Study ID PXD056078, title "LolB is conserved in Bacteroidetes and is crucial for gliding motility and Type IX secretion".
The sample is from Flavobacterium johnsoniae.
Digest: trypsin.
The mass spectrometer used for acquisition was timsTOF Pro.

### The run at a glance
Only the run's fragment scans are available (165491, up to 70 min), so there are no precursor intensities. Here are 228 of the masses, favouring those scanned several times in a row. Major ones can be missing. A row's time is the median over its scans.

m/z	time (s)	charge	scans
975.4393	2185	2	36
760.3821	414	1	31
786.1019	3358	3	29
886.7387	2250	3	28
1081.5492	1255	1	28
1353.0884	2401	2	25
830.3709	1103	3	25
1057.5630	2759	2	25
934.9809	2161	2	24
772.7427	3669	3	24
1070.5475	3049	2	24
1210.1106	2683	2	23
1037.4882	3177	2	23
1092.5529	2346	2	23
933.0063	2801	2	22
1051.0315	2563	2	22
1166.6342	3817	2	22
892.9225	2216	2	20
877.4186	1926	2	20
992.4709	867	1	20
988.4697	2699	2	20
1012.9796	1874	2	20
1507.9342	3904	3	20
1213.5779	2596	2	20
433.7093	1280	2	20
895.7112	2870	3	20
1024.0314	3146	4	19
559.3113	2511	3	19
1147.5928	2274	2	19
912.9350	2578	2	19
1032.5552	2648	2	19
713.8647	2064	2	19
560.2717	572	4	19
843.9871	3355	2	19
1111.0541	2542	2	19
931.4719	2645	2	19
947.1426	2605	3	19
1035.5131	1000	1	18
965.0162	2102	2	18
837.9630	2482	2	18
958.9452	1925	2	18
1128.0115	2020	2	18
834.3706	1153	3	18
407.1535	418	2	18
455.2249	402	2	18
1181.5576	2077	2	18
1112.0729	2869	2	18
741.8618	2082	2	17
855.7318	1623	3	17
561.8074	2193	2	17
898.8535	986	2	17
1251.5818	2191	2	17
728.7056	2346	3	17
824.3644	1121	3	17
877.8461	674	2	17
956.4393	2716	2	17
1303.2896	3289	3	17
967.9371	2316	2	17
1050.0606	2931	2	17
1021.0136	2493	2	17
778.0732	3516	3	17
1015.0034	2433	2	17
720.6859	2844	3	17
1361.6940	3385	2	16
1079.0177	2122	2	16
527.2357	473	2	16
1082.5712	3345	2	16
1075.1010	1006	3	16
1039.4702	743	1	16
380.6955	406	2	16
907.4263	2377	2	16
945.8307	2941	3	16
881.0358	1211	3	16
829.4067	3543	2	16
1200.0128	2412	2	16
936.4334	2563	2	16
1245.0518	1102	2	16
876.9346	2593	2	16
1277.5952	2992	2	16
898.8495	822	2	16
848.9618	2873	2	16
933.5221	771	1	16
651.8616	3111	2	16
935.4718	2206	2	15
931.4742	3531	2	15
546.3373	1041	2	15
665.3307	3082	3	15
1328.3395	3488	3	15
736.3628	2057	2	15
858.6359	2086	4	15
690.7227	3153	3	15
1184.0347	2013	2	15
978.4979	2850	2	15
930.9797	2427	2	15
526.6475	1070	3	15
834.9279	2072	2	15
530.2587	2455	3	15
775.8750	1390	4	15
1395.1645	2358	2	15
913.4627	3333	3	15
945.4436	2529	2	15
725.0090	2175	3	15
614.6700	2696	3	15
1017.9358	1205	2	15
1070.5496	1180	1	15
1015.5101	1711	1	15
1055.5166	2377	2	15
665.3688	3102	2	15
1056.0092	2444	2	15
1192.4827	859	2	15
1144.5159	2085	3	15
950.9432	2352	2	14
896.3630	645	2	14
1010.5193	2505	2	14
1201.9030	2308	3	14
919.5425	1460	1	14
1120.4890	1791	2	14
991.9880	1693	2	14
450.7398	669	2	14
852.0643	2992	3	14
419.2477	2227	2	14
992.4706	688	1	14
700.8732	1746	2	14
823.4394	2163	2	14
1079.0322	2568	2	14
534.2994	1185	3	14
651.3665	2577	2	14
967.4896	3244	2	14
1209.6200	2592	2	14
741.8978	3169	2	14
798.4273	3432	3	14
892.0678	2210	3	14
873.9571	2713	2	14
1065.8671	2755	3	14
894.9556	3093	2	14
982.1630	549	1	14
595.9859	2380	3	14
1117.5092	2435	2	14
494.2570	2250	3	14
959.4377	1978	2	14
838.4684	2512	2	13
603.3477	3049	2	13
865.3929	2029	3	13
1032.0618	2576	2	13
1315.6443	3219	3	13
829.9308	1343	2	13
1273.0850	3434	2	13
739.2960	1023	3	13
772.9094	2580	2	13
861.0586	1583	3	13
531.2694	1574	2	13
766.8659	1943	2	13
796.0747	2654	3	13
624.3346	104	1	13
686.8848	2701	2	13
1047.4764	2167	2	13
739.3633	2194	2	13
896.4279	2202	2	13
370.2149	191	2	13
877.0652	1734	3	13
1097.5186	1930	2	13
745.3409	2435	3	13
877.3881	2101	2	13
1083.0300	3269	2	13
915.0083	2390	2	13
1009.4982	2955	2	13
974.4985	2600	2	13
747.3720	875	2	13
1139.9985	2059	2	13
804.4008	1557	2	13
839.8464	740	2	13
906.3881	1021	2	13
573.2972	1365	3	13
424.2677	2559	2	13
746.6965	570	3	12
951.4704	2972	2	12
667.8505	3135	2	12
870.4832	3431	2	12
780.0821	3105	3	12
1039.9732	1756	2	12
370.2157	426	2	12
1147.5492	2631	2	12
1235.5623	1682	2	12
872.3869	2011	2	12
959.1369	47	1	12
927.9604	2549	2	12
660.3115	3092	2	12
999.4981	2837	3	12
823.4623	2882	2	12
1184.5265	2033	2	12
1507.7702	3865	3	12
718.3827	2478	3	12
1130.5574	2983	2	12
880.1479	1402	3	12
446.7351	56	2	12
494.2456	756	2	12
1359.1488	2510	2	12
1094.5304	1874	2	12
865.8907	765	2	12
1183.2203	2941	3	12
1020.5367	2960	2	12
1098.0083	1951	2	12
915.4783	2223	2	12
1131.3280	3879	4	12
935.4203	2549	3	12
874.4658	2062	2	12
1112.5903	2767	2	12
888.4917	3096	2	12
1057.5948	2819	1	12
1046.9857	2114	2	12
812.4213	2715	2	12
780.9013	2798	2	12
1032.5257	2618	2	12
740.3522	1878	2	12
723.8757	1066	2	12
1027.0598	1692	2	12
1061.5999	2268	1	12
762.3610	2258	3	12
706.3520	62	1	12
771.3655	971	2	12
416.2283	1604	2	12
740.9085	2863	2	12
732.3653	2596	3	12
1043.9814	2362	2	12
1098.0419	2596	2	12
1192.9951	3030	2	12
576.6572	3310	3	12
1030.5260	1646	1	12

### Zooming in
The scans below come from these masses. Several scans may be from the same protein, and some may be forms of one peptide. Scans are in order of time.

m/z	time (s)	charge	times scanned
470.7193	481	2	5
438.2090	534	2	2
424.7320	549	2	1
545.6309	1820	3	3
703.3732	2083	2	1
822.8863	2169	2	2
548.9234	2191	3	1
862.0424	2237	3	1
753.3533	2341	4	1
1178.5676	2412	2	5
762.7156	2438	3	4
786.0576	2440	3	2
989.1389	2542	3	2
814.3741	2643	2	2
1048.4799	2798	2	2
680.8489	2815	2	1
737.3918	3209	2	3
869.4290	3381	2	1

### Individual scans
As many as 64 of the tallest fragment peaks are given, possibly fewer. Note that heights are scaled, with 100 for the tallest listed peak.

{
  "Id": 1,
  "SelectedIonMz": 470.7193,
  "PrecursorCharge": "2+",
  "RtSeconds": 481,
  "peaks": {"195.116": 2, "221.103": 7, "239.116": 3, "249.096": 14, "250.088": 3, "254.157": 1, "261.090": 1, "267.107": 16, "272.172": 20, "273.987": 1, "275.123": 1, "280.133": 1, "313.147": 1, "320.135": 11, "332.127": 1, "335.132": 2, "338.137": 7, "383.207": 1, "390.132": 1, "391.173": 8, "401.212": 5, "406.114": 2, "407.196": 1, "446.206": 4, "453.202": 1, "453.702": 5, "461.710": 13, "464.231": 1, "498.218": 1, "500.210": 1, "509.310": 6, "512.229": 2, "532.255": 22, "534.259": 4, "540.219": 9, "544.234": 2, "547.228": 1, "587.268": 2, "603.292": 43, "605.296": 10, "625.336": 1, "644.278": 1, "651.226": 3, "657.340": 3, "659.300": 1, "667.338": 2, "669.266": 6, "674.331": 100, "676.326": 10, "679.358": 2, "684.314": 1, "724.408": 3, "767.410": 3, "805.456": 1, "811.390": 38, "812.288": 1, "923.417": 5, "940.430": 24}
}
Identified fragments: a2 (239.12); b2-18 (249.10); internal ME (261.09); b2 (267.11); y2 (272.17); b3-18 (320.14); internal AME (332.13); b6(2+) (335.13); y3-18 (383.21); b4-18 (391.17); y3 (401.21); precursor-18(2+) (461.71); a5 (512.23); y4 (532.26); b5 (540.22); y5 (603.29); b6 (669.27); y6 (674.33); y7 (811.39); precursor (940.43)
Potential peptides:
1) EHAAMEPR | firm, 99%
Source protein: Aconitate hydratase A (Fjoh_1952, A5FII8)

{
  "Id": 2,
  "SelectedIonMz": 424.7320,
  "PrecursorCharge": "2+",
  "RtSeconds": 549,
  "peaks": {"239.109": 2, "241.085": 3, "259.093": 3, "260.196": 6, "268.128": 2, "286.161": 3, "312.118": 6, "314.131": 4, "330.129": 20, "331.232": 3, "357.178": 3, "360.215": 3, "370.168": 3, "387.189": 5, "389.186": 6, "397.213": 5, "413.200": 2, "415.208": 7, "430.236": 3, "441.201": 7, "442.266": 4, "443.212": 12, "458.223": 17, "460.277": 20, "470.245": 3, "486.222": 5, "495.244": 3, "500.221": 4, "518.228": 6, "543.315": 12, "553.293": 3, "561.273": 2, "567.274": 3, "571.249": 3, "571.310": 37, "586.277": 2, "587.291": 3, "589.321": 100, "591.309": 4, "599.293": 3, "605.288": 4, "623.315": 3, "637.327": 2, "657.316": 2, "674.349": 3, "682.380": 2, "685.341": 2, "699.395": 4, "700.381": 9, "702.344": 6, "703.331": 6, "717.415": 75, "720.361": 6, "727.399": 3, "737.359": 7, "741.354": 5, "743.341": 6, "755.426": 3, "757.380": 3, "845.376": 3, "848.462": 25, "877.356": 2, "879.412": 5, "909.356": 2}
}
Identified fragments: internal EE (259.09); y2 (260.20); y5-18(2+) (286.16); internal EEA-18 (312.12); internal EEA (330.13); y3 (331.23); internal KEE (387.19); b3 (389.19); y4-18 (442.27); internal EEAI (443.21); internal KEEA (458.22); y4 (460.28); b4-18 (500.22); b4 (518.23); b5-18 (571.25); y5-18 (571.31); y5 (589.32); y6-18 (699.40); y6-17 (700.38); b6 (702.34); y6 (717.42)
Potential peptides:
1) MKEEAIK | firm, 99%
Source protein: Aconitate hydratase A (Fjoh_1952, A5FII8)

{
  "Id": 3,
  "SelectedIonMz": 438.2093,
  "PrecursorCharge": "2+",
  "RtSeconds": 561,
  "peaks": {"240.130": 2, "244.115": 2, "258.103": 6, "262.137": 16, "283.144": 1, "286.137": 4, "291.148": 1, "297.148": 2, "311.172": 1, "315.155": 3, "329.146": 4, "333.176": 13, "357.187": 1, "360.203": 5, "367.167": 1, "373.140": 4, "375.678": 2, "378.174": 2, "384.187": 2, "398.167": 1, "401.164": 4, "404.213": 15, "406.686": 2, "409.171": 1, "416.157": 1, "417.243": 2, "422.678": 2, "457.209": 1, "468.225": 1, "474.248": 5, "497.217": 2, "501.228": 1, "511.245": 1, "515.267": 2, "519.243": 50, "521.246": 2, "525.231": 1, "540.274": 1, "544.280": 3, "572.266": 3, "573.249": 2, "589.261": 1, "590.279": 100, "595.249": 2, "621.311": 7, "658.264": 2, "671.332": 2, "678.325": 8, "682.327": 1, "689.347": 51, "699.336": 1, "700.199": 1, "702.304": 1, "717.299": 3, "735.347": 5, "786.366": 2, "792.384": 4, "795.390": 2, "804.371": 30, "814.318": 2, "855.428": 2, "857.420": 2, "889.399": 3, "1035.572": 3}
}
Identified fragments: y2 (262.14); b3 (286.14); internal ADAA (329.15); y3 (333.18); internal DVAD (401.16); y4 (404.21); y5-18 (501.23); y5 (519.24); b6-18 (525.23); y6-18 (572.27); y6-17 (573.25); y6 (590.28); y7-18 (671.33); y7 (689.35); y8-18 (786.37); y8 (804.37)
Potential peptides:
1) ADVADAADK | firm, 99%
Source protein: Aconitate hydratase A (Fjoh_1952, A5FII8)

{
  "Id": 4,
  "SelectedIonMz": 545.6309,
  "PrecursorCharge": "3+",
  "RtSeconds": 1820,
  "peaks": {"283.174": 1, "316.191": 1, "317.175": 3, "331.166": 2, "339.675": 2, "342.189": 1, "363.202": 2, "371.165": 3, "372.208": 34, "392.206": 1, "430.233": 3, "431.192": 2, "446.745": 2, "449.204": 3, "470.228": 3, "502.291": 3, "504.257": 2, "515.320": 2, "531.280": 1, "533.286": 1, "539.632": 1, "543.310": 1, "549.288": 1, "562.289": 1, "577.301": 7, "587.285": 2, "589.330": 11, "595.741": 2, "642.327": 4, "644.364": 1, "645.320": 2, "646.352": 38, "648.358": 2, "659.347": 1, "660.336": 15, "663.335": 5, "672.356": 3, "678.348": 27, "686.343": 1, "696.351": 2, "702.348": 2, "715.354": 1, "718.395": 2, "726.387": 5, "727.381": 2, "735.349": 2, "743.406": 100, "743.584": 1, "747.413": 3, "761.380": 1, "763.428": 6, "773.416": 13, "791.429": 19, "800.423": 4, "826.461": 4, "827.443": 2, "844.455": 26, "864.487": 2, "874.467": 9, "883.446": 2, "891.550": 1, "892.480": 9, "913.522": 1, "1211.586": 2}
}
Identified fragments: b3-18 (283.17); b6-17(2+) (331.17); b6(2+) (339.68); y7-18(2+) (363.20); y7(2+) (372.21); b4 (430.23); b8(2+) (446.75); internal AEFT (449.20); internal PGSEV (470.23); y4 (502.29); precursor-18(3+) (539.63); b5 (577.30); y5 (589.33); y6 (646.35); y12-17(2+) (659.35); b6-18 (660.34); b13-18(2+) (672.36); b6 (678.35); y7-17 (726.39); y7 (743.41); b7-18 (773.42); b7 (791.43); y8 (844.46); a8 (864.49); b8-18 (874.47); b8 (892.48)
Potential peptides:
1) TKAEFTITPGSEVVR | firm, 99%
Source protein: Aconitate hydratase A (Fjoh_1952, A5FII8)

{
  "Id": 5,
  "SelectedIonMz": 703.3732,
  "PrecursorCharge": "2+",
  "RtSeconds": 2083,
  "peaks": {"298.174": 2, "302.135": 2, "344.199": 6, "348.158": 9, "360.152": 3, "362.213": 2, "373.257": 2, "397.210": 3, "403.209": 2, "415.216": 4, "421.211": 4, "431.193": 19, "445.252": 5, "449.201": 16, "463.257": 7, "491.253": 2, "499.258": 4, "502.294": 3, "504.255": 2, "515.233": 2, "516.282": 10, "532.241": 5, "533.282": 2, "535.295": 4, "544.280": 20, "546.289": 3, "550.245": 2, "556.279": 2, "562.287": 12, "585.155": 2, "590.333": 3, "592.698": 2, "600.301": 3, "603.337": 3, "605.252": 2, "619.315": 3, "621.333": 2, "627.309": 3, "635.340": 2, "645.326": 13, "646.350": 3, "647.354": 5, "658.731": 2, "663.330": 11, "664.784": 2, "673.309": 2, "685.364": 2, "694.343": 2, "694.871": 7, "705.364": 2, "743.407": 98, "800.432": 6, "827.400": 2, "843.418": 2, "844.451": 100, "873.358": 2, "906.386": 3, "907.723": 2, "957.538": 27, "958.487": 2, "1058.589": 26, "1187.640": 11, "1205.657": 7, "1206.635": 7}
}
Against scan 4, this peptide measures about 229.14 Da lighter. Shared peaks include scan 4's y4, y6, y7 and y8. Moved by the same mass: scan 4's b5 to 348.16 (b3 here), b6 to 449.20 (b4 here), b7 to 562.29 (b5 here), b8 to 663.33 (b6 here).
Identified fragments: b3 (348.16); y3 (373.26); internal SEVV (415.22); a4 (421.21); b4-18 (431.19); b4 (449.20); internal FTIT (463.26); internal EFTI (491.25); y4 (502.29); b5-18 (544.28); b5 (562.29); y11(2+) (603.34); a6 (635.34); b6-18 (645.33); y6 (646.35); b6 (663.33); y7 (743.41); y8 (844.45); y9 (957.54); y10 (1058.59); y11-18 (1187.64); y11 (1205.66)
Potential peptides:
1) AEFTITPGSEVVR | firm, 99%
Source protein: Aconitate hydratase A (Fjoh_1952, A5FII8)

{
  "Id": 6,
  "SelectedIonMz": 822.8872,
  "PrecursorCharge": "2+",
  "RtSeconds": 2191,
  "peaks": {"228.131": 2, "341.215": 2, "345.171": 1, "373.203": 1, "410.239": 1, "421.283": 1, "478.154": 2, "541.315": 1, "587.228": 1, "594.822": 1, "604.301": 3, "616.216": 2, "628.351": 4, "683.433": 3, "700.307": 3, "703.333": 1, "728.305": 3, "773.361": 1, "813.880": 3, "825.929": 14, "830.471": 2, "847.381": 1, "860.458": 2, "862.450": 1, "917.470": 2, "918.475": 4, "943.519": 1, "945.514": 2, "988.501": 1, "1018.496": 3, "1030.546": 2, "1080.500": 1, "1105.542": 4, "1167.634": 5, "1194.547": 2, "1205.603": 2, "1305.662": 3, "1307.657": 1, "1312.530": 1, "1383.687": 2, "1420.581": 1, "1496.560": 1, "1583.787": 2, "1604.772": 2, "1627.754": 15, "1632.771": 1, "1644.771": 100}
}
Identified fragments: b4 (478.15); y5 (628.35); a6 (700.31); b6 (728.31); precursor-18(2+) (813.88); y8 (917.47); y9 (1030.55); y12 (1383.69); precursor (1644.77)
Potential peptides:
1) C(cam)TTDHISMAGPWLR | good, 90%
Source protein: Aconitate hydratase A (Fjoh_1952, A5FII8)

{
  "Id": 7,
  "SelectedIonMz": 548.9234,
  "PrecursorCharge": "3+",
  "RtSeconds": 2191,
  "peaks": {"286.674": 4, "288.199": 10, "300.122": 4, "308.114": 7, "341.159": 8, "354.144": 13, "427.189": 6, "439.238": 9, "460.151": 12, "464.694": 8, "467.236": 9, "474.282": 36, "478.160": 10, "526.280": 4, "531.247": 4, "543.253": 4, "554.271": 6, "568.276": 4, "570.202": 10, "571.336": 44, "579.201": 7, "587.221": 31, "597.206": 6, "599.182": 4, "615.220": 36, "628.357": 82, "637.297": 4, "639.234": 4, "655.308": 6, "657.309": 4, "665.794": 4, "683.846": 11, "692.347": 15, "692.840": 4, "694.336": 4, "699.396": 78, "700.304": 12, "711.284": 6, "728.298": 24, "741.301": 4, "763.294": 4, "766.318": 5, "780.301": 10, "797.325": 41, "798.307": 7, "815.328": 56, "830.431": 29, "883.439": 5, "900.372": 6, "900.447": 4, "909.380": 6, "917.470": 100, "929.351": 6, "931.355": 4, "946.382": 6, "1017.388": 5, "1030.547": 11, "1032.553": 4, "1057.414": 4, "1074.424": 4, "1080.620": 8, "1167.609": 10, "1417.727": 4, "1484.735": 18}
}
The same neutral mass as scan 6, at another charge and at about the same time. Recurring here: that scan's b4, b6, y5, y8 and y9.
Identified fragments: y2 (288.20); b5(2+) (308.11); internal GPW (341.16); internal TDH (354.14); b4-18 (460.15); b8-18(2+) (464.69); y3 (474.28); b4 (478.16); precursor-17(3+) (543.25); y4 (571.34); a5 (587.22); b5-18 (597.21); b5 (615.22); y5 (628.36); y12(2+) (692.35); y6 (699.40); a6 (700.30); b6 (728.30); b7-18 (797.33); b7 (815.33); y7 (830.43); y8-17 (900.45); y8 (917.47); b8 (946.38); y9 (1030.55); b10 (1074.42); y10 (1167.61); y13 (1484.74)
Potential peptides:
1) C(cam)TTDHISMAGPWLR | firm, 99%
Source protein: Aconitate hydratase A (Fjoh_1952, A5FII8)

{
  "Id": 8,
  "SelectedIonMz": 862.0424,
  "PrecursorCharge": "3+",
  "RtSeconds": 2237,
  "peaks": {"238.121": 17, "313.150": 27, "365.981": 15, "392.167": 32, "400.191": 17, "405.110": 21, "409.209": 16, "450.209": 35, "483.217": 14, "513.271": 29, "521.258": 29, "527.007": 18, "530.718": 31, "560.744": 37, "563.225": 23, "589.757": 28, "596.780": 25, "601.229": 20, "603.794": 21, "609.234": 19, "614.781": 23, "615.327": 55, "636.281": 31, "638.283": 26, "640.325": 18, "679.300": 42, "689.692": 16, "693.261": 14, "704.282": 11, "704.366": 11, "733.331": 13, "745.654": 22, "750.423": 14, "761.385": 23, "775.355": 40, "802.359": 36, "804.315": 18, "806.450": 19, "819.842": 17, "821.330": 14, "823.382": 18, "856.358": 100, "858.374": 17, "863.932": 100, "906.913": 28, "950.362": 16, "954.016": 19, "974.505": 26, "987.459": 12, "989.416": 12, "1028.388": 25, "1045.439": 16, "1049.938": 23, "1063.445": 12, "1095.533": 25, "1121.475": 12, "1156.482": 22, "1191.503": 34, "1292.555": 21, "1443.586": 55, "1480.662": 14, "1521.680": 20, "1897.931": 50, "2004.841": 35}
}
Identified fragments: y4 (450.21); y5 (521.26); y6 (636.28); b6 (693.26); b8-17 (804.32); b8 (821.33); y8 (856.36); b9 (950.36); b10-18 (1045.44); b10 (1063.45); b12 (1191.50); b13 (1292.56); b15 (1480.66); y15 (1521.68)
Potential peptides:
1) GTIC(cam)NM(ox)GAEIGATTSTFGYDASMGR | good, 90%
Source protein: Aconitate hydratase A (Fjoh_1952, A5FII8)

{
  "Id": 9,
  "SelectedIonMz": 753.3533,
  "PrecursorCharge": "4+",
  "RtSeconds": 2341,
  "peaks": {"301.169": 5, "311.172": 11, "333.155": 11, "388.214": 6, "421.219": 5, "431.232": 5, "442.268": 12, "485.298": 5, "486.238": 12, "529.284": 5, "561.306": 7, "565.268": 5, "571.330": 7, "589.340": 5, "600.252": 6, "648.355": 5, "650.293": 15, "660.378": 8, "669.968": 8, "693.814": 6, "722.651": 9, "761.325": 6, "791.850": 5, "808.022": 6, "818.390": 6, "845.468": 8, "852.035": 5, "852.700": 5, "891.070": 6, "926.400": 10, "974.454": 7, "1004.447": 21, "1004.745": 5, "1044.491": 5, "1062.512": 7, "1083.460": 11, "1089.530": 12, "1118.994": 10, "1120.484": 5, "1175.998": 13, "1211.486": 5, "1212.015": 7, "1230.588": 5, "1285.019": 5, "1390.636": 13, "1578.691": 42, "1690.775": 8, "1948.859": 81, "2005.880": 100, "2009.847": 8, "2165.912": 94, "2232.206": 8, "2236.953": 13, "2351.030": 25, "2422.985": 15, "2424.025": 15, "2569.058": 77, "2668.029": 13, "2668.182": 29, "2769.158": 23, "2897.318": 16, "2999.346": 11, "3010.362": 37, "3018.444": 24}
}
Identified fragments: internal FAN (333.16); b5 (442.27); y4 (561.31); b6-18 (571.33); b6 (589.34); y16(3+) (650.29); b7 (660.38); y18(3+) (722.65); y21(3+) (808.02); y7 (818.39); b9 (845.47); y15(2+) (926.40); b11-18 (1044.49); b11 (1062.51); y18(2+) (1083.46); y9 (1089.53); y19(2+) (1118.99); y20(2+) (1176.00); y11 (1390.64); y13 (1578.69); y16 (1948.86); y17 (2005.88); y18 (2165.91); y19 (2236.95); y20 (2351.03); y22 (2569.06); y23 (2668.18); y26 (2897.32); precursor (3010.36)
Potential peptides:
1) IGATVFANAC(cam)GPC(cam)IGMWDRDGAEKEER | good, 90%
Source protein: Aconitate hydratase A (Fjoh_1952, A5FII8)

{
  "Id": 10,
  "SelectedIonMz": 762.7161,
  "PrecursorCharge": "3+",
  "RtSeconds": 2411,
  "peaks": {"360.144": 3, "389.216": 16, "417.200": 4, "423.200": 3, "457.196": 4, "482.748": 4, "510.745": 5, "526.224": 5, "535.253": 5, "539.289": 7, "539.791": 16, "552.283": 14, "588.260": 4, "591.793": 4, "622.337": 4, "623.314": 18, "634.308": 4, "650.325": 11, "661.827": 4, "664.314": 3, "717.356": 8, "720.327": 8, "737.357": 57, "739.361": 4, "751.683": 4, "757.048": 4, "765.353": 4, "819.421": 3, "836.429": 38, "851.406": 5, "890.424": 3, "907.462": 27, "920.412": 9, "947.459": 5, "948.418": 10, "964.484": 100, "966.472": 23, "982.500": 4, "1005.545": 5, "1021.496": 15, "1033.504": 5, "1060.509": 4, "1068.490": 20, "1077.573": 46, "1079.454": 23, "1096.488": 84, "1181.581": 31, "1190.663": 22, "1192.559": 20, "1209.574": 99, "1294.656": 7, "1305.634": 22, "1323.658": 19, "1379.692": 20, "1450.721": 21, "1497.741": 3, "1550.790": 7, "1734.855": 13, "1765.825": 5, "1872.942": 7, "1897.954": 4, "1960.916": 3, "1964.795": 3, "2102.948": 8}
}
Identified fragments: y3 (389.22); b8-18(2+) (417.20); b4 (423.20); y9(2+) (482.75); y4-17 (535.25); y10(2+) (539.29); y4 (552.28); a6 (622.34); y5 (623.31); b6 (650.33); b12(2+) (661.83); b14-17(2+) (717.36); b7-17 (720.33); b7 (737.36); precursor-17(3+) (757.05); y7 (836.43); b8 (851.41); y8-17 (890.42); y8 (907.46); y9-17 (947.46); b9-17 (948.42); y9 (964.48); a10 (1068.49); y10 (1077.57); b10-17 (1079.45); b10 (1096.49); a11 (1181.58); y11 (1190.66); b11-17 (1192.56); b11 (1209.57); b12-17 (1305.63); b13 (1379.69); b14 (1450.72); b17 (1734.86); b18 (1897.95); y18-18 (1960.92)
Potential peptides:
1) GHLDNISNNMLIGAVNAYNQK | firm, 99%
Source protein: Aconitate hydratase A (Fjoh_1952, A5FII8)

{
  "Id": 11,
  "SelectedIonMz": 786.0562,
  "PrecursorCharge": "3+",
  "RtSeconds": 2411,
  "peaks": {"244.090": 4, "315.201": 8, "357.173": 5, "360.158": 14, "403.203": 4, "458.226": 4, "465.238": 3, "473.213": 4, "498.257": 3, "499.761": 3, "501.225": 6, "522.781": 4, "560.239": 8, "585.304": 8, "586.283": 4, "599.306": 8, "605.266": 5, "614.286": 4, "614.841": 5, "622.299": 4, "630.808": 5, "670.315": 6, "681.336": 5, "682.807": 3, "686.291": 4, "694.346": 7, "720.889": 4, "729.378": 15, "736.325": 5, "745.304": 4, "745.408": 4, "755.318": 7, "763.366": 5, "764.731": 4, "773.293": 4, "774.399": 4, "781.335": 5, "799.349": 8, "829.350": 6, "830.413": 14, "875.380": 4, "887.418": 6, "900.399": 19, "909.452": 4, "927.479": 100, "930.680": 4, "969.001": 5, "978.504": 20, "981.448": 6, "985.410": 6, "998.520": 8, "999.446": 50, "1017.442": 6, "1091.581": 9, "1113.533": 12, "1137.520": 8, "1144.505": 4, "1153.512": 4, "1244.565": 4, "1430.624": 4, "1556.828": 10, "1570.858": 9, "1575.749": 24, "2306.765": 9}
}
Identified fragments: y3 (315.20); internal EVM (360.16); y10(2+) (499.76); y7 (729.38); y8 (830.41); b8 (900.40); y9-18 (909.45); y9 (927.48); b9-18 (981.45); y10 (998.52); b9 (999.45); y11 (1113.53)
Potential peptides:
1) LINEDGEEVMLDAPTGDELPAK | good, 90%
Source protein: Aconitate hydratase A (Fjoh_1952, A5FII8)

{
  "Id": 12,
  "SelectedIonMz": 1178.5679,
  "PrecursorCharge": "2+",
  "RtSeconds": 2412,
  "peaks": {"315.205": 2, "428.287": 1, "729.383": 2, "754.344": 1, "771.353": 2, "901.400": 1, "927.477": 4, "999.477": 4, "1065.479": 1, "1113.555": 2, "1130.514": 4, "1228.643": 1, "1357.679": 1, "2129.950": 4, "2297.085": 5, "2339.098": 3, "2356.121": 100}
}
Same neutral mass as scan 11, in a different charge state and at about the same time. The peaks in common include that scan's y3, y7, y9 and y11.
Identified fragments: y3 (315.21); y4 (428.29); y7 (729.38); b7-17 (754.34); b7 (771.35); y9 (927.48); b9 (999.48); y20(2+) (1065.48); y11 (1113.56); b10 (1130.51); y13 (1357.68); y20 (2129.95)
Potential peptides:
1) LINEDGEEVMLDAPTGDELPAK | good, 90%
Source protein: Aconitate hydratase A (Fjoh_1952, A5FII8)

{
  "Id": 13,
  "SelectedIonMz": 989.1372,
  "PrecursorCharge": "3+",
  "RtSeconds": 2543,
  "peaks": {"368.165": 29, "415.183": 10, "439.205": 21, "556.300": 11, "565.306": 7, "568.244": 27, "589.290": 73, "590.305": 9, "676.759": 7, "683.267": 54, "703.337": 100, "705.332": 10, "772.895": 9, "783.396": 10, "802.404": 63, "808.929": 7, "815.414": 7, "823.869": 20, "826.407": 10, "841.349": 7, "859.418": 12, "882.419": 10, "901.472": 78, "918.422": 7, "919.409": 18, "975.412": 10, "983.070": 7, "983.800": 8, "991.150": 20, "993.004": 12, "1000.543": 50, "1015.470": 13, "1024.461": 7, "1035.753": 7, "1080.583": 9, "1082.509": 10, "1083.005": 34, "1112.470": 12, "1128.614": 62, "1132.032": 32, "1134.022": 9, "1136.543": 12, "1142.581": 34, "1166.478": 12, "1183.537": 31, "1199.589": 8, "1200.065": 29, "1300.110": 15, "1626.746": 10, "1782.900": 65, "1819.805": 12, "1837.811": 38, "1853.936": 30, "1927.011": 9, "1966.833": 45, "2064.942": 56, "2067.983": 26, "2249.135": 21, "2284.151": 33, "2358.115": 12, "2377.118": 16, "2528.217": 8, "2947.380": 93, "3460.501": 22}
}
Identified fragments: b3 (368.17); internal PTSE (415.18); b4 (439.21); y10-17(2+) (556.30); b5 (568.24); y5 (589.29); b6 (683.27); y6 (703.34); y7 (802.40); y8 (901.47); y9 (1000.54); b10 (1112.47); y10 (1128.61); b11-17 (1166.48); y24(2+) (1199.59); y18 (1782.90); b19-18 (1819.81); b19 (1837.81); y19 (1853.94); b21 (2064.94); b24 (2377.12)
Potential peptides:
1) GFYAEDPGFQAPAADGSGVQVVVNPTSER | good, 90%
Source protein: Aconitate hydratase A (Fjoh_1952, A5FII8)

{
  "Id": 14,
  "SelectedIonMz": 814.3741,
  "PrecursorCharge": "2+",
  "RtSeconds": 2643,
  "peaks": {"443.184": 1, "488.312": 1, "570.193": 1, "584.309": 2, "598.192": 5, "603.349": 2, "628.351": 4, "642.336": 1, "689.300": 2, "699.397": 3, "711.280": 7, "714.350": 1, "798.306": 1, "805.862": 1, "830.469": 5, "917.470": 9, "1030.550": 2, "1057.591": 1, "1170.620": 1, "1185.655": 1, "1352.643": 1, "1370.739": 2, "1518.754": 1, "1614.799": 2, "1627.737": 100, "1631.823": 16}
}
Identified fragments: y10(2+) (584.31); b5 (598.19); y5 (628.35); y6 (699.40); b6 (711.28); b7 (798.31); precursor-17(2+) (805.86); y8 (917.47); y9 (1030.55); precursor (1627.74)
Potential peptides:
1) C(pyrocam)TTDHISMAGPWLR | speculative, 35%
2) none of these | fair, 65%
Source protein: Aconitate hydratase A (Fjoh_1952, A5FII8), if the peptide is right

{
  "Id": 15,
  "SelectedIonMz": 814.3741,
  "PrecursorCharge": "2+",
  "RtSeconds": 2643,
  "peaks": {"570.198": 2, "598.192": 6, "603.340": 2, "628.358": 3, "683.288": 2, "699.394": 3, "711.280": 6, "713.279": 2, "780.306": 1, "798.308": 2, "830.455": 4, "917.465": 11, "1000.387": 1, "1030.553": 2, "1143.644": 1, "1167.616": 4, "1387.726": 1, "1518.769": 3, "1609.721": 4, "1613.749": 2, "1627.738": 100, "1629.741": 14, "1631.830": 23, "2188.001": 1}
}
Identified fragments: a5 (570.20); b5 (598.19); y5 (628.36); y6 (699.39); b6 (711.28); b7-18 (780.31); b7 (798.31); y8 (917.47); b9 (1000.39); y9 (1030.55); y10 (1167.62); precursor (1627.74)
Potential peptides:
1) C(pyrocam)TTDHISMAGPWLR | speculative, 35%
2) none of these | fair, 65%
Source protein: Aconitate hydratase A (Fjoh_1952, A5FII8), if the peptide is right

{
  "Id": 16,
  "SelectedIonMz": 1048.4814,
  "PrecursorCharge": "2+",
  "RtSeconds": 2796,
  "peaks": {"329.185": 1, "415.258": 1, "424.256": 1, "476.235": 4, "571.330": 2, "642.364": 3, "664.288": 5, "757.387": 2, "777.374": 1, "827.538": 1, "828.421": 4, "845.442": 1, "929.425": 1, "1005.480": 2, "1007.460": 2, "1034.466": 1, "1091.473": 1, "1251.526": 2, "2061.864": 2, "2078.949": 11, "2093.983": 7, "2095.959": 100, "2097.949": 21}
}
Identified fragments: b5-18 (424.26); b6-18 (571.33); b7-18 (642.36); y5 (664.29); b8-17 (757.39); y6 (777.37); b9-17 (828.42); b9 (845.44); b10 (1005.48); y8 (1034.47); y9 (1091.47); y10 (1251.53); precursor (2095.96)
Potential peptides:
1) IGATVFANAC(cam)GPC(cam)IGMWDR | good, 90%
Source protein: Aconitate hydratase A (Fjoh_1952, A5FII8)

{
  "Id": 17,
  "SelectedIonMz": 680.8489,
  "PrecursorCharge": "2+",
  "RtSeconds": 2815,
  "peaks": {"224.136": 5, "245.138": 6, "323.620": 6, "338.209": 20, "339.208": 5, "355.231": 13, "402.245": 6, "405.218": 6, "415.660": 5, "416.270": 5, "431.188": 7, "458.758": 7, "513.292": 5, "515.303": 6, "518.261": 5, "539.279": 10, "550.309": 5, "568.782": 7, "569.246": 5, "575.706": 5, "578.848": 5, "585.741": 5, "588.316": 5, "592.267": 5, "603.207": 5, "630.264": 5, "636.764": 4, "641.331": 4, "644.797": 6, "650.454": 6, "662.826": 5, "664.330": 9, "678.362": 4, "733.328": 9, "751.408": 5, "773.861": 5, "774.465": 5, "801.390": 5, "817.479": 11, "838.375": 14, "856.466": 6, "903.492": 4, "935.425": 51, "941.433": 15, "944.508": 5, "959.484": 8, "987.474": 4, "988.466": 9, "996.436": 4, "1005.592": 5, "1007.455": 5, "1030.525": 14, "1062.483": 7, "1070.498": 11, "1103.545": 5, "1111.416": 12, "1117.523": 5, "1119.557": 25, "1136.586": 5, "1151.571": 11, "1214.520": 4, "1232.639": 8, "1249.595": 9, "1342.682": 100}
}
Identified fragments: b2-18 (224.14); b3-17 (338.21); b3 (355.23); y7 (838.38); b8 (856.47); y8 (935.43); y9-18 (988.47); y10 (1119.56); y11 (1232.64)
Potential peptides:
1) QLLAPFDAWDGK | firm, 99%
Source protein: Aconitate hydratase A (Fjoh_1952, A5FII8)

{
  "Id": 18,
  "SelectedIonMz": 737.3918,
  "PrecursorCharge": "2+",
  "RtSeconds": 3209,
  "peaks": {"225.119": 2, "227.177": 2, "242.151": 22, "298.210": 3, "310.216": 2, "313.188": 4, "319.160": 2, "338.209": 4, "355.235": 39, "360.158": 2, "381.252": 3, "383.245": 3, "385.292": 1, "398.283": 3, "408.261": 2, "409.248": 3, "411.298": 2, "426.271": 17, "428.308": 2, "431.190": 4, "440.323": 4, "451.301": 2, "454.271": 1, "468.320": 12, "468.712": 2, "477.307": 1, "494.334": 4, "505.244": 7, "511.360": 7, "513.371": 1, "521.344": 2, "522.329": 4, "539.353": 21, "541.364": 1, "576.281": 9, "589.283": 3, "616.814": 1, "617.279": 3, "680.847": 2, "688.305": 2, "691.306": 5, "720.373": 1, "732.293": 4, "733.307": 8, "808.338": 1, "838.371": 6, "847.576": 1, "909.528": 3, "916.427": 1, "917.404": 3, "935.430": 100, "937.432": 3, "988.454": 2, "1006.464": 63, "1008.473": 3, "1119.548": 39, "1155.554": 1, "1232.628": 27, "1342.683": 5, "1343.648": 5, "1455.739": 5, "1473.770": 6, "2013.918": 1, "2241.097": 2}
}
Against scan 17, the neutral mass is about 113.09 Da heavier. The peaks in common include that scan's y7, y8, y10 and y11. Moved by the same mass: scan 17's b3 to 468.32 (b4 here).
Identified fragments: b2-17 (225.12); internal LL (227.18); b2 (242.15); y3 (319.16); b3-17 (338.21); b3 (355.24); internal PFD (360.16); internal QLLA (426.27); internal APFD (431.19); a4 (440.32); b4 (468.32); y4 (505.24); a5 (511.36); b5-18 (521.34); b5-17 (522.33); b5 (539.35); y5 (576.28); y11(2+) (616.81); y12(2+) (680.85); y6 (691.31); y7 (838.37); y8-18 (917.40); y8 (935.43); y9-18 (988.45); y9 (1006.46); y10 (1119.55); y11 (1232.63); y12-18 (1342.68); y12-17 (1343.65); precursor (1473.77)
Potential peptides:
1) LQLLAPFDAWDGK | firm, 99%
Source protein: Aconitate hydratase A (Fjoh_1952, A5FII8)

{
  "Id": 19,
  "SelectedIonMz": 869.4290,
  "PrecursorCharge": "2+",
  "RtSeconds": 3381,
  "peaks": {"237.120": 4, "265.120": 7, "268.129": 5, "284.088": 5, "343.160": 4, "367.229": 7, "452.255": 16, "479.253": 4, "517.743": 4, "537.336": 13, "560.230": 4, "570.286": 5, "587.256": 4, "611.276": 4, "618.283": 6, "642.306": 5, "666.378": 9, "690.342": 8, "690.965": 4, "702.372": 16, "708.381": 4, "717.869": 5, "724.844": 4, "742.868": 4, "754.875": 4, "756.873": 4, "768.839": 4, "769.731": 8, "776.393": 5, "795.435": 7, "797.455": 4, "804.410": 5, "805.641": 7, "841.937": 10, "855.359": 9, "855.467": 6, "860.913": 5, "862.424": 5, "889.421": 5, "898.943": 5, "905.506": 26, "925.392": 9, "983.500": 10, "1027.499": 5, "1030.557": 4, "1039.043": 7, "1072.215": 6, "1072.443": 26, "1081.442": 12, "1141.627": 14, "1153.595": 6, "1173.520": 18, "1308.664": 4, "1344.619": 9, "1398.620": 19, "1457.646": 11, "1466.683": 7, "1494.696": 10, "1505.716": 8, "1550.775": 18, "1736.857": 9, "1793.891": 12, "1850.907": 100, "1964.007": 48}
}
Identified fragments: b3-17 (265.12); b5 (452.26); y10(2+) (587.26); y5 (611.28); b7 (666.38); y14-18(2+) (776.39); b8-18 (795.44); precursor-17(2+) (860.91); y8 (925.39); y9 (1072.44); y10 (1173.52)
Potential peptides:
1) (pyro)-QGLLGLTFANEADYDK | good, 90%
Source protein: Aconitate hydratase A (Fjoh_1952, A5FII8)

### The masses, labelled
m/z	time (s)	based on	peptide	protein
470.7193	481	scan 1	EHAAMEPR	Aconitate hydratase A (A5FII8)
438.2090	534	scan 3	ADVADAADK	Aconitate hydratase A (A5FII8)
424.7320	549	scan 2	MKEEAIK	Aconitate hydratase A (A5FII8)
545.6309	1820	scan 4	TKAEFTITPGSEVVR	Aconitate hydratase A (A5FII8)
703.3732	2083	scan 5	AEFTITPGSEVVR	Aconitate hydratase A (A5FII8)
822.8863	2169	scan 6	C(cam)TTDHISMAGPWLR	Aconitate hydratase A (A5FII8)
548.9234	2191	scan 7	C(cam)TTDHISMAGPWLR	Aconitate hydratase A (A5FII8)
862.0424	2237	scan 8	GTIC(cam)NM(ox)GAEIGATTSTFGYDASMGR	Aconitate hydratase A (A5FII8)
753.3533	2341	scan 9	IGATVFANAC(cam)GPC(cam)IGMWDRDGAEKEER	Aconitate hydratase A (A5FII8)
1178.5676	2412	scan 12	LINEDGEEVMLDAPTGDELPAK	Aconitate hydratase A (A5FII8)
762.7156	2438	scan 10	GHLDNISNNMLIGAVNAYNQK	Aconitate hydratase A (A5FII8)
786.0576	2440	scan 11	LINEDGEEVMLDAPTGDELPAK	Aconitate hydratase A (A5FII8)
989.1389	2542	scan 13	GFYAEDPGFQAPAADGSGVQVVVNPTSER	Aconitate hydratase A (A5FII8)
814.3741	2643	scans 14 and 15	C(pyrocam)TTDHISMAGPWLR (only a guess)	Aconitate hydratase A (A5FII8), if the peptide is right
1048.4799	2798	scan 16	IGATVFANAC(cam)GPC(cam)IGMWDR	Aconitate hydratase A (A5FII8)
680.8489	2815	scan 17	QLLAPFDAWDGK	Aconitate hydratase A (A5FII8)
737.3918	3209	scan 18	LQLLAPFDAWDGK	Aconitate hydratase A (A5FII8)
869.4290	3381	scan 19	(pyro)-QGLLGLTFANEADYDK	Aconitate hydratase A (A5FII8)

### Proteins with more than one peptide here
- Scans 1, 2, 3, 4, 5, 6, 7, 8, 9, 10, 11, 12, 13, 16, 17, 18 and 19: 15 peptides of Aconitate hydratase A (Fjoh_1952, A5FII8). These scans cover residues 260-284, 292-300, 349-355, 395-409, 424-450, 499-562, 577-590, 593-613, 657-664 and 687-702 of its 765 residues. Scans 14 and 15 may belong here too.